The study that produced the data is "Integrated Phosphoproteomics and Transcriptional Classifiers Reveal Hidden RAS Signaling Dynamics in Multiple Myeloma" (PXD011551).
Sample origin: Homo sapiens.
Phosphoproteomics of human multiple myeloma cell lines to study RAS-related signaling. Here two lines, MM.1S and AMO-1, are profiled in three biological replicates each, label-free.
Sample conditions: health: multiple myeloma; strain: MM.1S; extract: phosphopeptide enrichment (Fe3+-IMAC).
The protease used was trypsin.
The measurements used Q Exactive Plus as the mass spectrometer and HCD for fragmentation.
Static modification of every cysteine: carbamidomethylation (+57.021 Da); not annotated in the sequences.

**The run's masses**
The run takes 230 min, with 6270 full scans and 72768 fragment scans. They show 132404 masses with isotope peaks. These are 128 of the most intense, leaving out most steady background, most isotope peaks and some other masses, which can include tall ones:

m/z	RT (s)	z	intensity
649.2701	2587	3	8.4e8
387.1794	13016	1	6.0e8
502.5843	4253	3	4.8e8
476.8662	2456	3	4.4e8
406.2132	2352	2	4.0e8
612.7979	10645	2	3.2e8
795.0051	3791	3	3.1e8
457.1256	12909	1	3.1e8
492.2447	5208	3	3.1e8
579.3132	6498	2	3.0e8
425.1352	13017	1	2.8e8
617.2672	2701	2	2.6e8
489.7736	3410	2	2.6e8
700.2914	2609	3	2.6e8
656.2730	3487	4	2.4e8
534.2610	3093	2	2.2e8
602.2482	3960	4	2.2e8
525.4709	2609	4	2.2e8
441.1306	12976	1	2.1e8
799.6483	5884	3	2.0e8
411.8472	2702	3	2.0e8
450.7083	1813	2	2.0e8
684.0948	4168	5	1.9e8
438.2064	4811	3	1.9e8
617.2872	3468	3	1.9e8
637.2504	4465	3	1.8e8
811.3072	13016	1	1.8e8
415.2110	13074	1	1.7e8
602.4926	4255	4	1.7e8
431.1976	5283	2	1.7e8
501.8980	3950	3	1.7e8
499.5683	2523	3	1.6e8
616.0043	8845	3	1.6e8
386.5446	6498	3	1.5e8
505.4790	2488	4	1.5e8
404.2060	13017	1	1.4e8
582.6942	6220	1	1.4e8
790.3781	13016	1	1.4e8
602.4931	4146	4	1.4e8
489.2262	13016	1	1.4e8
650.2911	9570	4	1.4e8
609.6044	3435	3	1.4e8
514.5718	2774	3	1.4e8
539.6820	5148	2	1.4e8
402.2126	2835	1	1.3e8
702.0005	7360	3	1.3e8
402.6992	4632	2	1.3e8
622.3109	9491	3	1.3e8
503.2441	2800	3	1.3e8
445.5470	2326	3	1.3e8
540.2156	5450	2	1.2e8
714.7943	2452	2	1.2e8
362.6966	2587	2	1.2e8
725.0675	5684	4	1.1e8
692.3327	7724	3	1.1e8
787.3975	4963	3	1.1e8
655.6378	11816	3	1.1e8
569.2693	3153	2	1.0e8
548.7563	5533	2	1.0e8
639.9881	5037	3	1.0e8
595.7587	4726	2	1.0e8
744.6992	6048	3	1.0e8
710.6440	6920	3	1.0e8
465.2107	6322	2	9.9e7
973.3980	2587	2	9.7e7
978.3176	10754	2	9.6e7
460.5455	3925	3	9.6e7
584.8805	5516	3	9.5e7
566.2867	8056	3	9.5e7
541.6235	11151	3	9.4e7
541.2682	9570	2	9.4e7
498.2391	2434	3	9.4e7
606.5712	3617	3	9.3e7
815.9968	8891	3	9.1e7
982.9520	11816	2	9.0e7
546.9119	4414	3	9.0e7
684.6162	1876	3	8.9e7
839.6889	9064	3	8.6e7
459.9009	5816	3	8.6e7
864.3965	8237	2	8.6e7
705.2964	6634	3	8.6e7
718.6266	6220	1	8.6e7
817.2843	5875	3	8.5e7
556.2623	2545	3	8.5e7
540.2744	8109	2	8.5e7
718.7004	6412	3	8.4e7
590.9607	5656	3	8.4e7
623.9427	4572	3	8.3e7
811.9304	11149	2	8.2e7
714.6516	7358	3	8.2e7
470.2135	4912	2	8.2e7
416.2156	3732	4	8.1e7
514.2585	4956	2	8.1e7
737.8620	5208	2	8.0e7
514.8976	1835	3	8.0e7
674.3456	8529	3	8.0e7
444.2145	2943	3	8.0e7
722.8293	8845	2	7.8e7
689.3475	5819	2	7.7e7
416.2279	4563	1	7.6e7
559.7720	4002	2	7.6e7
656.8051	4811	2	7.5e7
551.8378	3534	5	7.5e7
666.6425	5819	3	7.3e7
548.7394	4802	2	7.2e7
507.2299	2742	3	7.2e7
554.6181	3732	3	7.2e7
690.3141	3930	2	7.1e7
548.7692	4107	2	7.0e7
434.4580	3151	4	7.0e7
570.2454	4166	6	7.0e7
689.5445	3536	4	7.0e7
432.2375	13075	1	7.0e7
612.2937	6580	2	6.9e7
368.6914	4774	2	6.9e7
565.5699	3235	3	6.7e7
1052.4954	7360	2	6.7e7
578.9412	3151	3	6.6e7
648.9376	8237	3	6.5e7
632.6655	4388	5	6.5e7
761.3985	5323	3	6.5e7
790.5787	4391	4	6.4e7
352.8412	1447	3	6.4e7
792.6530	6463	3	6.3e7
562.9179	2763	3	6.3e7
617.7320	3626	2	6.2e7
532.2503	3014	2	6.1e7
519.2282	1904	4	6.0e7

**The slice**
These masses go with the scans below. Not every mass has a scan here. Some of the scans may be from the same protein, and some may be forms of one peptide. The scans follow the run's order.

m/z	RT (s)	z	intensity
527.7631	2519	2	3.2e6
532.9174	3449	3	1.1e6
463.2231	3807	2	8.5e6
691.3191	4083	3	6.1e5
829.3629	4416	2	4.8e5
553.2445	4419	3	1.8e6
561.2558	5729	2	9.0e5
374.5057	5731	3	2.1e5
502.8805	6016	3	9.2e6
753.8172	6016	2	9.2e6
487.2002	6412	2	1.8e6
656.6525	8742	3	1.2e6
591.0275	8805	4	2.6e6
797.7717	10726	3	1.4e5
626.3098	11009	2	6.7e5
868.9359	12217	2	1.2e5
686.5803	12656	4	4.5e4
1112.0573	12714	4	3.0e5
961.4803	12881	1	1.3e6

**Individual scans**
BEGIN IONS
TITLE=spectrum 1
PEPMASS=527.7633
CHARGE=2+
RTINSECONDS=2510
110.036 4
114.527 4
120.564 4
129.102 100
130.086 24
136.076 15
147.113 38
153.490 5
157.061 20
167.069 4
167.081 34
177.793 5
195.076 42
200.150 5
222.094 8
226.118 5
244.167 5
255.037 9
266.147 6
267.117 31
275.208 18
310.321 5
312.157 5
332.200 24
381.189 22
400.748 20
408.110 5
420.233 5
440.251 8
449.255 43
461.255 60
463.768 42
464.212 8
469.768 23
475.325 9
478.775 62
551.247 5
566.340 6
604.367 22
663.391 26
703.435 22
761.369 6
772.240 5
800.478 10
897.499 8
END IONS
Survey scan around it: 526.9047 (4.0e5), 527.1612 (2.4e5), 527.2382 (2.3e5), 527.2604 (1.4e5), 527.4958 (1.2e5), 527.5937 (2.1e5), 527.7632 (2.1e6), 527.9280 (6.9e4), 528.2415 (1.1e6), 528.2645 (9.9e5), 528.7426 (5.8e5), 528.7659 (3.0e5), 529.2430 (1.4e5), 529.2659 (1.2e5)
Marked peaks: [(147.113, "y1"), (275.208, "y2"), (475.325, "y4"), (604.367, "y5"), (703.435, "y6"), (400.748, "y7++"), (255.037, "b2"), (129.102, "y1-H2O"), (130.086, "y1-NH3"), (157.061, "b2-H3PO4"), (478.775, "p-H3PO4++")]
Top hit: SS[+79.9663]PVESLKK - 60%; alternatively S[+79.9663]SPVESLKK - 40%
Protein: Eukaryotic translation initiation factor 4E transporter (EIF4ENIF1, Q9NRA8)

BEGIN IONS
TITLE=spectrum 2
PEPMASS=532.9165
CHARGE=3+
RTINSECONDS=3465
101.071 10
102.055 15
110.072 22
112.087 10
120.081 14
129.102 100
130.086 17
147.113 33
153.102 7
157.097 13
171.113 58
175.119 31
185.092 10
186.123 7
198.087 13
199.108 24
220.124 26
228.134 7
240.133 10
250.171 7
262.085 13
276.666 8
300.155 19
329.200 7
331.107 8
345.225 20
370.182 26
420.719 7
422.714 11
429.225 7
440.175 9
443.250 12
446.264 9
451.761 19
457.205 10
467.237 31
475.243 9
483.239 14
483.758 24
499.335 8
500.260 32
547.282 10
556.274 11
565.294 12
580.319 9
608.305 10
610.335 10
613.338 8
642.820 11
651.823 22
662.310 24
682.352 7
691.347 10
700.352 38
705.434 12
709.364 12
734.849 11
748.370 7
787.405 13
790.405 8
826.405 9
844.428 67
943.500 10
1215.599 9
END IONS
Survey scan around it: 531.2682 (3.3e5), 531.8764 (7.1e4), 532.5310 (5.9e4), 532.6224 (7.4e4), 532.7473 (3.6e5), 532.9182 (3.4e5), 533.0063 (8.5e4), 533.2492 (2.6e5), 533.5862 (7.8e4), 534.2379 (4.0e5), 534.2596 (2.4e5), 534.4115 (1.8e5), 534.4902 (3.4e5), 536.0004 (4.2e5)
Marked peaks: [(175.119, "y1"), (345.225, "y3"), (547.282, "y5"), (662.310, "y6"), (790.405, "y7"), (565.294, "y10++"), (370.182, "b4-H3PO4"), (467.237, "b5-H3PO4"), (580.319, "b6-H3PO4"), (709.364, "b7-H3PO4"), (500.260, "p-H3PO4+++"), (102.055, "imm. E"), (112.087, "imm. R-NH3")]
Top hit: RSGS[+79.9663]PLEKDSDGLR - 85%; alternatively RS[+79.9663]GSPLEKDSDGLR - 10%
Protein: Eukaryotic translation initiation factor 4E transporter (EIF4ENIF1, Q9NRA8)

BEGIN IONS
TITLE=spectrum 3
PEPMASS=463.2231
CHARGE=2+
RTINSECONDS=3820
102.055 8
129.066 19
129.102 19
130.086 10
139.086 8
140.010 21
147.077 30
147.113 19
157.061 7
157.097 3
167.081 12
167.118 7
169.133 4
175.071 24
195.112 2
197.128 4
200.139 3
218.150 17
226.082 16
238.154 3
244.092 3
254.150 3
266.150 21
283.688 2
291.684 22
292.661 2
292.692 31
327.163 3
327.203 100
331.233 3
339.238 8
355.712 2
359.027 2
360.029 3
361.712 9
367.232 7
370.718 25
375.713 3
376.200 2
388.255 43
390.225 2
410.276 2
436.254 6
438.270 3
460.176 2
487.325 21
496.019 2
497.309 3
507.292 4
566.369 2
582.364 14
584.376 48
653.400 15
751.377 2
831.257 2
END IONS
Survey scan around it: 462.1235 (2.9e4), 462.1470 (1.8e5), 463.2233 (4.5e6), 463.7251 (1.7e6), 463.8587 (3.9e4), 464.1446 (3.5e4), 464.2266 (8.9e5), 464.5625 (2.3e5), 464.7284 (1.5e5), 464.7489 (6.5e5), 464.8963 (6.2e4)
Marked peaks: [(147.113, "y1"), (218.150, "y2"), (331.233, "y3"), (388.255, "y4"), (487.325, "y5"), (584.376, "y6"), (292.692, "y6++"), (751.377, "y7"), (175.071, "b2"), (129.102, "y1-H2O"), (130.086, "y1-NH3"), (200.139, "y2-H2O"), (653.400, "y7-H3PO4"), (327.203, "y7-H3PO4++"), (370.718, "y8-H3PO4++"), (157.061, "b2-H2O"), (244.092, "b3-H3PO4"), (147.077, "a2"), (157.097, "internal VG"), (169.133, "internal PV-CO"), (197.128, "internal PV"), (254.150, "internal PVG"), (367.232, "internal PVGL"), (438.270, "internal PVGLA")]
Top hit: SSS[+79.9663]PVGLAK - 99%
Protein: Eukaryotic translation initiation factor 4E transporter (EIF4ENIF1, Q9NRA8)

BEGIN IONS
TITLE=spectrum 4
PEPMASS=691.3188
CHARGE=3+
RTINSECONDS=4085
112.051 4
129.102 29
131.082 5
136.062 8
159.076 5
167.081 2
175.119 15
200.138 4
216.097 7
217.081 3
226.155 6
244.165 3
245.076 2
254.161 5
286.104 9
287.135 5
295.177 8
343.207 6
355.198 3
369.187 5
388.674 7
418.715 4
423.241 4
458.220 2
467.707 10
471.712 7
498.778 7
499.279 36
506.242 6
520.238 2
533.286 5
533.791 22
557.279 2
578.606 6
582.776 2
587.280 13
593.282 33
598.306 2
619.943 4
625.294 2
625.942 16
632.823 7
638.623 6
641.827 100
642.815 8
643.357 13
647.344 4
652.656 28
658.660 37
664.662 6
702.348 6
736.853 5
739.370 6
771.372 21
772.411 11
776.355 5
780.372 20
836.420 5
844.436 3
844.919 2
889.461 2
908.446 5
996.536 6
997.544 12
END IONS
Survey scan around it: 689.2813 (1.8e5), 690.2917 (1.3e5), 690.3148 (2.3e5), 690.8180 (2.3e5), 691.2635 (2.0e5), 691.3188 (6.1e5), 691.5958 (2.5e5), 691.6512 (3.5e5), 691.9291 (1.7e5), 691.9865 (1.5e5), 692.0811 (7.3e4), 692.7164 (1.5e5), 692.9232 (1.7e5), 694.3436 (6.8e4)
Marked peaks: [(175.119, "y1"), (647.344, "y6"), (702.348, "y13++"), (638.623, "y18+++"), (159.076, "b2"), (216.097, "b3"), (287.135, "b4"), (736.853, "y14-H3PO4++"), (780.372, "y15-H3PO4++"), (908.446, "y18-H3PO4++"), (131.082, "a2"), (658.660, "p-H3PO4+++")]
Top hit: SAGAKSS[+79.9663]GGREDLESSGLQR - 80%; alternatively SAGAKS[+79.9663]SGGREDLESSGLQR - 10%
Protein: Jupiter microtubule associated homolog 1 (JPT1, Q9UK76)

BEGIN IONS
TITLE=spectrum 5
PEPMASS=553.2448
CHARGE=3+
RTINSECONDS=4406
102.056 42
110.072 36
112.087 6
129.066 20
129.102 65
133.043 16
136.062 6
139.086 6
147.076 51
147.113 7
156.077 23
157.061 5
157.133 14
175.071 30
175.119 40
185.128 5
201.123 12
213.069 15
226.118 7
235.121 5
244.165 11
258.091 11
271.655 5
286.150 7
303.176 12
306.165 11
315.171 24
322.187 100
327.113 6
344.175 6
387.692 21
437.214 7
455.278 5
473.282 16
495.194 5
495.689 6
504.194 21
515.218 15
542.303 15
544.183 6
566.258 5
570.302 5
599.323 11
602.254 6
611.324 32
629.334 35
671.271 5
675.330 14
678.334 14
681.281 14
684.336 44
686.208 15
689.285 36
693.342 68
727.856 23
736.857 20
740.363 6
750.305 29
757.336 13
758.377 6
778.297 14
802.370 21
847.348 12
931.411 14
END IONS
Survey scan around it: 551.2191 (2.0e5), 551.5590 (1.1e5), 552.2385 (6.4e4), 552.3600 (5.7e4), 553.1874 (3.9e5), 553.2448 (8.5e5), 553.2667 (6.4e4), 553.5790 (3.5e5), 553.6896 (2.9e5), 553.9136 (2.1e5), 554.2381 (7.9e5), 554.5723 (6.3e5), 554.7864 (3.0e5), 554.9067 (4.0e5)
Marked peaks: [(175.119, "y1"), (303.176, "y2"), (473.282, "y4"), (175.071, "b2"), (689.285, "b7"), (802.370, "b8"), (931.411, "b9"), (286.150, "y2-NH3"), (542.303, "y5-H3PO4"), (271.655, "y5-H3PO4++"), (629.334, "y6-H3PO4"), (315.171, "y6-H3PO4++"), (758.377, "y7-H3PO4"), (693.342, "y13-H3PO4++"), (736.857, "y14-H3PO4++"), (157.061, "b2-H2O"), (671.271, "b7-H2O"), (147.076, "a2"), (102.056, "imm. E"), (112.087, "imm. R-NH3")]
Top hit: SSGGREDLESS[+79.9663]GLQR - 98%
Protein: Jupiter microtubule associated homolog 1 (JPT1, Q9UK76)

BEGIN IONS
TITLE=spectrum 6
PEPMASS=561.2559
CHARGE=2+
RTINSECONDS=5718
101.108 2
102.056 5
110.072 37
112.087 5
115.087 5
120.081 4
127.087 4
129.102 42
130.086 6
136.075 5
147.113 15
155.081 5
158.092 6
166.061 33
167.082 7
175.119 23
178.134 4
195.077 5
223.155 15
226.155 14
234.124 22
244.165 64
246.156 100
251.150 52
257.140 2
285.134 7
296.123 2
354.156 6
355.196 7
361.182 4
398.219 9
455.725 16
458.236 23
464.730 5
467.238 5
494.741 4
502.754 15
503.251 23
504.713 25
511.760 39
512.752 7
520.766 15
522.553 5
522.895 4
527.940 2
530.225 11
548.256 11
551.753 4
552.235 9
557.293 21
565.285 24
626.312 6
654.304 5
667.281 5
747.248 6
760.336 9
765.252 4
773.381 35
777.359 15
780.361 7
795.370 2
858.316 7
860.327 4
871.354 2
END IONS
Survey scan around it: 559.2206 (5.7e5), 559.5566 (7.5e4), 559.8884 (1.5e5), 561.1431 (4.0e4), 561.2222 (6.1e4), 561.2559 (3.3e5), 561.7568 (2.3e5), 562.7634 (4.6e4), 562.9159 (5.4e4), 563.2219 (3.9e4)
Marked peaks: [(147.113, "y1"), (244.165, "y2"), (557.293, "y5"), (871.354, "y7"), (504.713, "y8++"), (251.150, "b2"), (398.219, "b3"), (129.102, "y1-H2O"), (130.086, "y1-NH3"), (226.155, "y2-H2O"), (355.196, "y3-H2O"), (626.312, "y6-H3PO4"), (773.381, "y7-H3PO4"), (455.725, "y8-H3PO4++"), (467.238, "b4-H3PO4"), (234.124, "b4-H3PO4++"), (780.361, "b7-H3PO4"), (860.327, "b7-H2O"), (223.155, "a2"), (101.108, "imm. K"), (102.056, "imm. E"), (110.072, "imm. H"), (120.081, "imm. F")]
Top hit: IHFS[+79.9663]PSEPK - 98%
Protein: Abnormal spindle-like microcephaly-associated protein (ASPM, Q8IZT6)

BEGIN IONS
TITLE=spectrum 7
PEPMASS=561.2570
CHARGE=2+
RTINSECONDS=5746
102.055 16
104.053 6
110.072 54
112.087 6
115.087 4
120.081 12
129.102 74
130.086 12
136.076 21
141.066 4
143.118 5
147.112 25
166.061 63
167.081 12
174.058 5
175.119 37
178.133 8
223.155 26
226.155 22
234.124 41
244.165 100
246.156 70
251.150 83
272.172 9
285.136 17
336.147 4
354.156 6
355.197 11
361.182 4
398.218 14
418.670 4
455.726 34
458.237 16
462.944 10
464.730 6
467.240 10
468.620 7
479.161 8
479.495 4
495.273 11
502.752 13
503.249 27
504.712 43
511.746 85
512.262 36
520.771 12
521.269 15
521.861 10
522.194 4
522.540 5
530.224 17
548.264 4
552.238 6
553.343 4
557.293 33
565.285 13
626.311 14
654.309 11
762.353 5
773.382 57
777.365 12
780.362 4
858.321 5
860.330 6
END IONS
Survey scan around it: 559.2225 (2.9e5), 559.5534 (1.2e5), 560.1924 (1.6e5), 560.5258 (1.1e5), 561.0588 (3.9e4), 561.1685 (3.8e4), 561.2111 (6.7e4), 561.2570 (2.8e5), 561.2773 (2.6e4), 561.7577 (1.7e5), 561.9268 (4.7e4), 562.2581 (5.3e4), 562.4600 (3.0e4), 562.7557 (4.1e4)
The same precursor as scan 6 and at about the same time. Recurring here: scan 6's b2, b3, y1, y2, y5 and y8++.
Marked peaks: [(147.112, "y1"), (244.165, "y2"), (557.293, "y5"), (504.712, "y8++"), (251.150, "b2"), (398.218, "b3"), (129.102, "y1-H2O"), (130.086, "y1-NH3"), (226.155, "y2-H2O"), (355.197, "y3-H2O"), (626.311, "y6-H3PO4"), (773.382, "y7-H3PO4"), (455.726, "y8-H3PO4++"), (467.240, "b4-H3PO4"), (234.124, "b4-H3PO4++"), (780.362, "b7-H3PO4"), (860.330, "b7-H2O"), (223.155, "a2"), (512.262, "p-H3PO4++"), (285.136, "internal HF"), (102.055, "imm. E"), (110.072, "imm. H"), (120.081, "imm. F")]
Top hit: IHFS[+79.9663]PSEPK - 95%
Protein: Abnormal spindle-like microcephaly-associated protein (ASPM, Q8IZT6)

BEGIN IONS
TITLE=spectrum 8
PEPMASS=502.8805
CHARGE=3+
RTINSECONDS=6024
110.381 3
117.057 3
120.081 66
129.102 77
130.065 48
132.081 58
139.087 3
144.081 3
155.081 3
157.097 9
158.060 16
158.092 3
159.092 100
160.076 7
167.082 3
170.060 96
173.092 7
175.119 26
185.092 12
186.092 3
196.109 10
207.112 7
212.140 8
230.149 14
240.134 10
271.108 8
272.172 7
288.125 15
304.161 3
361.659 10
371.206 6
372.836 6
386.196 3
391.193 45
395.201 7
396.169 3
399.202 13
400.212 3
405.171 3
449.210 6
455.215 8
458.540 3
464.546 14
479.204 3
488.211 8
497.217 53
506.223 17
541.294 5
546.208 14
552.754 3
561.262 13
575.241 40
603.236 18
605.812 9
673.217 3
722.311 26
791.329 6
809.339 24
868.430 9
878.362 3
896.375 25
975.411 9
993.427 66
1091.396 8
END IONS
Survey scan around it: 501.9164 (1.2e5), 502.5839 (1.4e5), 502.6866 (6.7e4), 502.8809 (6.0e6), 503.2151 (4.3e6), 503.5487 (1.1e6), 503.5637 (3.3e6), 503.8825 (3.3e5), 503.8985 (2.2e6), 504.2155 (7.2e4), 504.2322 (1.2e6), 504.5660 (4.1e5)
Marked peaks: [(175.119, "y1"), (304.161, "y2"), (391.193, "y3"), (506.223, "y4"), (673.217, "y5"), (1091.396, "y9"), (546.208, "y9++"), (158.092, "y1-NH3"), (488.211, "y4-H2O"), (575.241, "y5-H3PO4"), (288.125, "y5-H3PO4++"), (722.311, "y6-H3PO4"), (361.659, "y6-H3PO4++"), (809.339, "y7-H3PO4"), (405.171, "y7-H3PO4++"), (896.375, "y8-H3PO4"), (993.427, "y9-H3PO4"), (497.217, "y9-H3PO4++"), (561.262, "y10-H3PO4++"), (399.202, "b3-NH3"), (157.097, "internal PS-CO"), (167.082, "internal PS-H2O"), (185.092, "internal PS"), (212.140, "internal TK-H2O"), (230.149, "internal TK"), (120.081, "imm. F"), (159.092, "imm. W")]
Top hit: WTKPSSFS[+79.9663]DSER - 99%
Protein: LEM domain-containing protein 2 (LEMD2, Q8NC56)

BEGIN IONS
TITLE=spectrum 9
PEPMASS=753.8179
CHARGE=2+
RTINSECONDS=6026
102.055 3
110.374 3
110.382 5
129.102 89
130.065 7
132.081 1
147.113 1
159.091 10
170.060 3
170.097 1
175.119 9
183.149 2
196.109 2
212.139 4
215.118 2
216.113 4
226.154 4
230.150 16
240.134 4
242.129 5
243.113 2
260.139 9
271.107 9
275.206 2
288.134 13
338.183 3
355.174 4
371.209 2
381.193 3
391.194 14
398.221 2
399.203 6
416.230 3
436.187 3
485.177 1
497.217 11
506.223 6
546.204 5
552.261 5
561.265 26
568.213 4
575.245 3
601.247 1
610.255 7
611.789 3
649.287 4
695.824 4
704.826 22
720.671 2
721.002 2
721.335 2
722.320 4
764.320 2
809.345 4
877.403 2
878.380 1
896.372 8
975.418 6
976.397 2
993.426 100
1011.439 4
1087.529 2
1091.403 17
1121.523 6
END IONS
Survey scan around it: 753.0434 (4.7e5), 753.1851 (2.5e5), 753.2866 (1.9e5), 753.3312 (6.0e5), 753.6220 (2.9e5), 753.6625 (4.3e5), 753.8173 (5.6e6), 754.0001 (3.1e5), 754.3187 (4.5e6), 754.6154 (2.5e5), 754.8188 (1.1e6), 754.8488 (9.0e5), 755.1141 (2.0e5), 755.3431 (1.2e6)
The same neutral mass as scan 8, at another charge and at about the same time. Shared peaks include that scan's y1, y3, y4, y9 and y9++.
Marked peaks: [(175.119, "y1"), (391.194, "y3"), (506.223, "y4"), (1091.403, "y9"), (546.204, "y9++"), (610.255, "y10++"), (288.134, "b2"), (416.230, "b3"), (575.245, "y5-H3PO4"), (809.345, "y7-H3PO4"), (896.372, "y8-H3PO4"), (993.426, "y9-H3PO4"), (497.217, "y9-H3PO4++"), (1121.523, "y10-H3PO4"), (561.265, "y10-H3PO4++"), (601.247, "y10-H2O++"), (611.789, "y11-H3PO4++"), (398.221, "b3-H2O"), (399.203, "b3-NH3"), (260.139, "a2"), (704.826, "p-H3PO4++"), (212.139, "internal TK-H2O"), (226.154, "internal KP"), (230.150, "internal TK"), (102.055, "imm. E"), (159.091, "imm. W")]
Top hit: WTKPSSFS[+79.9663]DSER - 90%
Protein: LEM domain-containing protein 2 (LEMD2, Q8NC56)

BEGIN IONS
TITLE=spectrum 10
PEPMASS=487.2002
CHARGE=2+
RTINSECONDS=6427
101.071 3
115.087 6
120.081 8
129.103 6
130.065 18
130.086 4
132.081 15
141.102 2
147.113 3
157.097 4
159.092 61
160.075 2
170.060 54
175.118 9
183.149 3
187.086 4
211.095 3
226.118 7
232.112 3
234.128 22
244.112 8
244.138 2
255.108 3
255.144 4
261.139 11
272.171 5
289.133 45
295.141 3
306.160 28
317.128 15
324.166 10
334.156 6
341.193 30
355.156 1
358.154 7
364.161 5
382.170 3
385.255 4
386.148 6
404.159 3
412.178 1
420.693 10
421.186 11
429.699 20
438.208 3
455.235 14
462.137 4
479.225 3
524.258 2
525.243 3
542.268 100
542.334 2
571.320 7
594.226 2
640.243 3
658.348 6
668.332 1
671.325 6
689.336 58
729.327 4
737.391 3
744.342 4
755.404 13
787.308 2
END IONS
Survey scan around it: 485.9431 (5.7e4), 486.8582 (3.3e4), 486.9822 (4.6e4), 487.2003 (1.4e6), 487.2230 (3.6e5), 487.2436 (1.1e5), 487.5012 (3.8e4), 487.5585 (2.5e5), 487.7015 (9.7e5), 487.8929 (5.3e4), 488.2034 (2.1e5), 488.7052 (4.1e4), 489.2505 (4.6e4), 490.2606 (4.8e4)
Marked peaks: [(175.118, "y1"), (640.243, "y5"), (787.308, "y6"), (334.156, "b2"), (421.186, "b3"), (244.138, "y2-H3PO4"), (341.193, "y3-H3PO4"), (455.235, "y4-H3PO4"), (542.268, "y5-H3PO4"), (689.336, "y6-H3PO4"), (306.160, "a2"), (438.208, "p-H3PO4++"), (120.081, "imm. F"), (159.092, "imm. W")]
Top hit: WFSNPS[+79.9663]R - 98%
Protein: Eukaryotic translation initiation factor 4E transporter (EIF4ENIF1, Q9NRA8)

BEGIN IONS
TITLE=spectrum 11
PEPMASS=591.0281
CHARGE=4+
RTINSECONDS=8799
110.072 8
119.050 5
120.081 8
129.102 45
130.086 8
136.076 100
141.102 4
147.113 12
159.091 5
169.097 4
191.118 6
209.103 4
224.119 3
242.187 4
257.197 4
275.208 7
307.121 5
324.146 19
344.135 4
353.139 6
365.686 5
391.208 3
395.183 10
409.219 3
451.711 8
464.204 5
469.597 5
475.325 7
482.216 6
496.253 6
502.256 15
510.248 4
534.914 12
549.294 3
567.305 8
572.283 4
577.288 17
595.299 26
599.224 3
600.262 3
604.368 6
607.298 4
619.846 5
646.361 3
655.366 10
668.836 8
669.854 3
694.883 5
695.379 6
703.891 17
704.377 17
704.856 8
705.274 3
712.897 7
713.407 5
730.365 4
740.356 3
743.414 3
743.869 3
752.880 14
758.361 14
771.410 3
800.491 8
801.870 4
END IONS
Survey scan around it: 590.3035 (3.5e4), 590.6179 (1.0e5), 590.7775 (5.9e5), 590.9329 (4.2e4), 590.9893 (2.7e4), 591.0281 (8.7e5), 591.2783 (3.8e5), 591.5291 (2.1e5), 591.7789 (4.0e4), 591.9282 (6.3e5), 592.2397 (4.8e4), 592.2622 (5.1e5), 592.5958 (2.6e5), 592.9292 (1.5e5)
Marked peaks: [(147.113, "y1"), (275.208, "y2"), (475.325, "y4"), (604.368, "y5"), (800.491, "y7"), (801.870, "y14++"), (534.914, "y14+++"), (324.146, "b2"), (395.183, "b3"), (482.216, "b4"), (595.299, "b5"), (758.361, "b6"), (129.102, "y1-H2O"), (130.086, "y1-NH3"), (257.197, "y2-H2O"), (668.836, "y12-H3PO4++"), (752.880, "y14-H3PO4++"), (464.204, "b4-H2O"), (577.288, "b5-H2O"), (740.356, "b6-H2O"), (567.305, "a5"), (730.365, "a6"), (141.102, "internal PA-CO"), (169.097, "internal PA"), (209.103, "internal HA"), (242.187, "internal LK"), (409.219, "internal HASL"), (110.072, "imm. H"), (136.076, "imm. Y"), (159.091, "imm. W")]
Top hit: WHASLYPASGRS[+79.9663]S[+79.9663]PVESLKK isolated at M+1 - 45%; alternatively WHASLYPAS[+79.9663]GRSS[+79.9663]PVESLKK isolated at M+1 - 40%; alternatively WHASLYPAS[+79.9663]GRS[+79.9663]SPVESLKK isolated at M+1 - 10%
Protein: Eukaryotic translation initiation factor 4E transporter (EIF4ENIF1, Q9NRA8)

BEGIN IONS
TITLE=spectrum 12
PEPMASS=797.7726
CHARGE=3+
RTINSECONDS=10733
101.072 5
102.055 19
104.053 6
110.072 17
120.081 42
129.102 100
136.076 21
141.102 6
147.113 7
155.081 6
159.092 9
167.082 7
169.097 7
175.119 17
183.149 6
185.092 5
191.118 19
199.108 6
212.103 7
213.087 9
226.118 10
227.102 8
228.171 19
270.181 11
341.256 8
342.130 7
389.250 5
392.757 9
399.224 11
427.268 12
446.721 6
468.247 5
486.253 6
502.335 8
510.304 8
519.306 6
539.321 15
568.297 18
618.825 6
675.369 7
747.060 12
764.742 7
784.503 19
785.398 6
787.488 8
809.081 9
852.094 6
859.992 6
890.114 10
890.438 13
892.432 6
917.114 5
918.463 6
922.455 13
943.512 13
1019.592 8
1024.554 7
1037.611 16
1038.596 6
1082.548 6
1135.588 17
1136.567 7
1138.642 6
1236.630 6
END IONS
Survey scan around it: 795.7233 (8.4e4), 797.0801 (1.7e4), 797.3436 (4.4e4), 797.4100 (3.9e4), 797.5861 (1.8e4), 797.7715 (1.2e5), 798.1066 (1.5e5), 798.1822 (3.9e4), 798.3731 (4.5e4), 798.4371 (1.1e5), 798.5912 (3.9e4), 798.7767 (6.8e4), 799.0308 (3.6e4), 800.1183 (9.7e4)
Marked peaks: [(175.119, "y1"), (389.250, "y3"), (502.335, "y4"), (784.503, "y7"), (392.757, "y7++"), (1135.588, "y10"), (568.297, "y10++"), (1236.630, "y11"), (618.825, "y11++"), (675.369, "y12++"), (764.742, "y21+++"), (228.171, "b2"), (341.256, "b3"), (427.268, "y8-H3PO4++"), (1037.611, "y10-H3PO4"), (519.306, "y10-H3PO4++"), (539.321, "b5-H2O"), (1138.642, "b11-NH3"), (399.224, "internal LTPS"), (486.253, "internal PTVST"), (102.055, "imm. E")]
Top hit: VKLESPTVSTLTPSS[+79.9663]PGKLLTR - 90%
Protein: Pyrroline-5-carboxylate reductase 2 (PYCR2, Q96C36)

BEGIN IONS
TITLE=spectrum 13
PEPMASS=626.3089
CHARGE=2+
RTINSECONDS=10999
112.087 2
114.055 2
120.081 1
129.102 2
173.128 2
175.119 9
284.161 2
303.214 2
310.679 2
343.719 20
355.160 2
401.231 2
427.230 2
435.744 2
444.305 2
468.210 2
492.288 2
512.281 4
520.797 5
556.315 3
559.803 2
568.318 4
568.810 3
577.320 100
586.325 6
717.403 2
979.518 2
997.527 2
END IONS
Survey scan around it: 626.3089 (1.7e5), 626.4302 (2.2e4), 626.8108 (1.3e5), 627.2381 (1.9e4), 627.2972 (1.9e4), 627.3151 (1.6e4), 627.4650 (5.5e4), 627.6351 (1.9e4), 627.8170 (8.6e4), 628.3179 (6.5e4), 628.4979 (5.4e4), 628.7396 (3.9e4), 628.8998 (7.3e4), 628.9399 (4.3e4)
Marked peaks: [(175.119, "y1"), (444.305, "y3"), (343.719, "y5++"), (401.231, "y6++"), (114.055, "b1"), (284.161, "b3"), (556.315, "y4-NH3"), (435.744, "y7-H3PO4++"), (492.288, "y8-H3PO4++"), (520.797, "y9-H3PO4++"), (468.210, "b5-H3PO4"), (979.518, "b9-H3PO4"), (577.320, "p-H3PO4++"), (112.087, "imm. R-NH3")]
Top hit: [+42.0106]-AGLS[+79.9663]DLELRR - 99%
Protein: LEM domain-containing protein 2 (LEMD2, Q8NC56)

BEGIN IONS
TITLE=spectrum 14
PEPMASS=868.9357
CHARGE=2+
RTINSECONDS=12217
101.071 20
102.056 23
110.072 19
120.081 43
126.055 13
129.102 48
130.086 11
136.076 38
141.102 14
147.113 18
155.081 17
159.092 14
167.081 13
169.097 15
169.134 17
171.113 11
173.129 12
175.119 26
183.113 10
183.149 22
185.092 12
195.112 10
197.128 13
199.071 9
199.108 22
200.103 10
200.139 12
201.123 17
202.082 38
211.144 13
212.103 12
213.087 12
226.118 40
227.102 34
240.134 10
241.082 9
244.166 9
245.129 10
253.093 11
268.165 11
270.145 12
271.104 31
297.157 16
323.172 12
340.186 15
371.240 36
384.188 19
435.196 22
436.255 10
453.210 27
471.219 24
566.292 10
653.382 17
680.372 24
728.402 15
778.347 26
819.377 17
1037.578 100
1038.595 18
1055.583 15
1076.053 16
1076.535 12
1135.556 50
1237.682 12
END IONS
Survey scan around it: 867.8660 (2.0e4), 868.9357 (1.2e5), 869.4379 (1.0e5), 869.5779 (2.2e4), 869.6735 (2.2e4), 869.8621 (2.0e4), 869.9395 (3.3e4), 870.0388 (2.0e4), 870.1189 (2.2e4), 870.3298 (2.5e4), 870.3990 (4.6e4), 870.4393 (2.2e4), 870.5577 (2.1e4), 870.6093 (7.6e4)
Marked peaks: [(175.119, "y1"), (371.240, "y3"), (778.347, "y6"), (1135.556, "y9"), (202.082, "b2"), (680.372, "y6-H3PO4"), (1037.578, "y9-H3PO4"), (271.104, "b3-H2O"), (384.188, "b4-H2O"), (471.219, "b5-H2O"), (340.186, "internal IPE"), (102.056, "imm. E"), (120.081, "imm. F")]
Top hit: NSSISIPFIPET[+79.9663]PVR - 90%
Protein: Abnormal spindle-like microcephaly-associated protein (ASPM, Q8IZT6)

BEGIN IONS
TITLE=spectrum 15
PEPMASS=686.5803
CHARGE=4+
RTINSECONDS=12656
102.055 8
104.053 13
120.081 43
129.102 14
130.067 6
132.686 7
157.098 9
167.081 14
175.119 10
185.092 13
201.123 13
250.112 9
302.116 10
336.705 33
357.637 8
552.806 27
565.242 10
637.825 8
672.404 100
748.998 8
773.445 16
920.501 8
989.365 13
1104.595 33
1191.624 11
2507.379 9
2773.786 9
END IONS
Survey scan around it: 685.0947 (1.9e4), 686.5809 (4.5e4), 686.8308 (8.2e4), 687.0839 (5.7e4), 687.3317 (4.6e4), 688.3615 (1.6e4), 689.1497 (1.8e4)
Marked peaks: [(175.119, "y1"), (672.404, "y6"), (336.705, "y6++"), (773.445, "y7"), (1104.595, "y10"), (552.806, "y10++"), (1191.624, "y11"), (989.365, "b11-H2O"), (157.098, "internal SP-CO"), (167.081, "internal SP-H2O"), (185.092, "internal SP"), (201.123, "internal SI"), (104.053, "imm. M"), (120.081, "imm. F")]
Top hit: GNSSS[+79.9663]PAPAASITSMLSPSFTPTSVIR - 35%; alternatively GNS[+79.9663]SSPAPAASITSMLSPSFTPTSVIR - 10%; alternatively GNSS[+79.9663]SPAPAASITSMLSPSFTPTSVIR - 10%
Protein: Eukaryotic translation initiation factor 4E transporter (EIF4ENIF1, Q9NRA8), if the peptide is right

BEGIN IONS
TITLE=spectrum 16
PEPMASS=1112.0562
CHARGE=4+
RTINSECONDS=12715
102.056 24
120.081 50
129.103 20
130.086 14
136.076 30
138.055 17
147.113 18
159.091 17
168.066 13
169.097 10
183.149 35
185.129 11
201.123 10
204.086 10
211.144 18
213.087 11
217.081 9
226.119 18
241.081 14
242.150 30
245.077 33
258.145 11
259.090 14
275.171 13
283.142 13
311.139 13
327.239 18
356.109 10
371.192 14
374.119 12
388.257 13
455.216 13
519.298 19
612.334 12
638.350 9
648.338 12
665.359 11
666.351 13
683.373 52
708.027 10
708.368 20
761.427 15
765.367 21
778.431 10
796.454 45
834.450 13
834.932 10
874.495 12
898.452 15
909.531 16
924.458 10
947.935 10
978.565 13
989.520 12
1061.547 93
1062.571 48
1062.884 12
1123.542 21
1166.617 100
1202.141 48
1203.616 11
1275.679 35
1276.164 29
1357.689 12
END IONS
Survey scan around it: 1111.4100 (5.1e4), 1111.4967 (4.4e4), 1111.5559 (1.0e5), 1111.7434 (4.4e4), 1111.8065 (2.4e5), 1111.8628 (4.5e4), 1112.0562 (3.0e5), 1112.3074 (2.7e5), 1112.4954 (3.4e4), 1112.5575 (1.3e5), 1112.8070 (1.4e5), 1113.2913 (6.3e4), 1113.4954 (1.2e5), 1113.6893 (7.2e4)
Marked peaks: [(147.113, "y1"), (275.171, "y2"), (388.257, "y3"), (519.298, "y4"), (648.338, "y5"), (761.427, "y6"), (874.495, "y7"), (989.520, "y8"), (834.450, "y14++"), (1061.547, "y18++"), (708.027, "y18+++"), (1166.617, "y20++"), (1202.141, "y21++"), (1275.679, "y22++"), (185.129, "b2"), (242.150, "b3"), (612.334, "b6"), (683.373, "b7"), (796.454, "b8"), (909.531, "b9"), (129.103, "y1-H2O"), (130.086, "y1-NH3"), (258.145, "y2-NH3"), (665.359, "b7-H2O"), (666.351, "b7-NH3"), (978.565, "b10-H3PO4"), (169.097, "internal AP"), (183.149, "internal PI-CO"), (211.144, "internal PI"), (217.081, "internal ED-CO"), (245.077, "internal ED"), (283.142, "internal PGQ"), (311.139, "internal YF"), (371.192, "internal LEQ"), (455.216, "internal PLED"), (102.056, "imm. E"), (120.081, "imm. F"), (136.076, "imm. Y"), (708.368, "y18+++ isotope")]
Top hit: LAGLEQAILS[+79.9663]PGQNSGNYFAPIPLEDHAENKVDILEMLQK isolated at M+2 - 70%; alternatively LAGLEQAILSPGQNS[+79.9663]GNYFAPIPLEDHAENKVDILEMLQK isolated at M+2 - 20%
Protein: Eukaryotic translation initiation factor 4E transporter (EIF4ENIF1, Q9NRA8)

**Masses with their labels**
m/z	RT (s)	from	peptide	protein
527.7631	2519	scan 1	SS[+79.9663]PVESLKK (site uncertain)	EIF4ENIF1
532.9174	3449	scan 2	RSGS[+79.9663]PLEKDSDGLR (site uncertain)	EIF4ENIF1
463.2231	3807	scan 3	SSS[+79.9663]PVGLAK	EIF4ENIF1
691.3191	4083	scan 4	SAGAKSS[+79.9663]GGREDLESSGLQR (site uncertain)	JPT1
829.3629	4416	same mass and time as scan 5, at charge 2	SSGGREDLESS[+79.9663]GLQR	JPT1
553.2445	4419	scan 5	SSGGREDLESS[+79.9663]GLQR	JPT1
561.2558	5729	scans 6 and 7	IHFS[+79.9663]PSEPK	ASPM
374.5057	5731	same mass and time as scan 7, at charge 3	IHFS[+79.9663]PSEPK	ASPM
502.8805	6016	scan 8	WTKPSSFS[+79.9663]DSER	LEMD2
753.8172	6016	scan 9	WTKPSSFS[+79.9663]DSER	LEMD2
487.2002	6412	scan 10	WFSNPS[+79.9663]R	EIF4ENIF1
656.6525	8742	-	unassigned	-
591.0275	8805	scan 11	WHASLYPASGRS[+79.9663]S[+79.9663]PVESLKK isolated at M+1 (site uncertain)	EIF4ENIF1
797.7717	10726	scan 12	VKLESPTVSTLTPSS[+79.9663]PGKLLTR	PYCR2
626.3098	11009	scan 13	[+42.0106]-AGLS[+79.9663]DLELRR	LEMD2
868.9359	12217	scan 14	NSSISIPFIPET[+79.9663]PVR	ASPM
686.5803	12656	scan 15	GNSSS[+79.9663]PAPAASITSMLSPSFTPTSVIR (only a guess)	EIF4ENIF1, if the peptide is right
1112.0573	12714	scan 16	LAGLEQAILS[+79.9663]PGQNSGNYFAPIPLEDHAENKVDILEMLQK isolated at M+2 (site uncertain)	EIF4ENIF1
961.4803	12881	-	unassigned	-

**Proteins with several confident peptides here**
- Scans 1, 2, 3, 10, 11 and 16: 6 peptides of Eukaryotic translation initiation factor 4E transporter (EIF4ENIF1, Q9NRA8). These scans cover residues 66-85, 135-148, 340-346, 365-404 and 949-957 of its 985 residues. Scan 15 may belong here too.
- Scans 4 and 5: 2 peptides of Jupiter microtubule associated homolog 1 (JPT1, Q9UK76). These scans cover residues 65-84 of its 154 residues.
- Scans 6, 7 and 14: 2 peptides of Abnormal spindle-like microcephaly-associated protein (ASPM, Q8IZT6). These scans cover residues 602-610 and 3424-3438 of its 3477 residues.
- Scans 8, 9 and 13: 2 peptides of LEM domain-containing protein 2 (LEMD2, Q8NC56). These scans cover residues 2-11 and 492-503 of its 503 residues.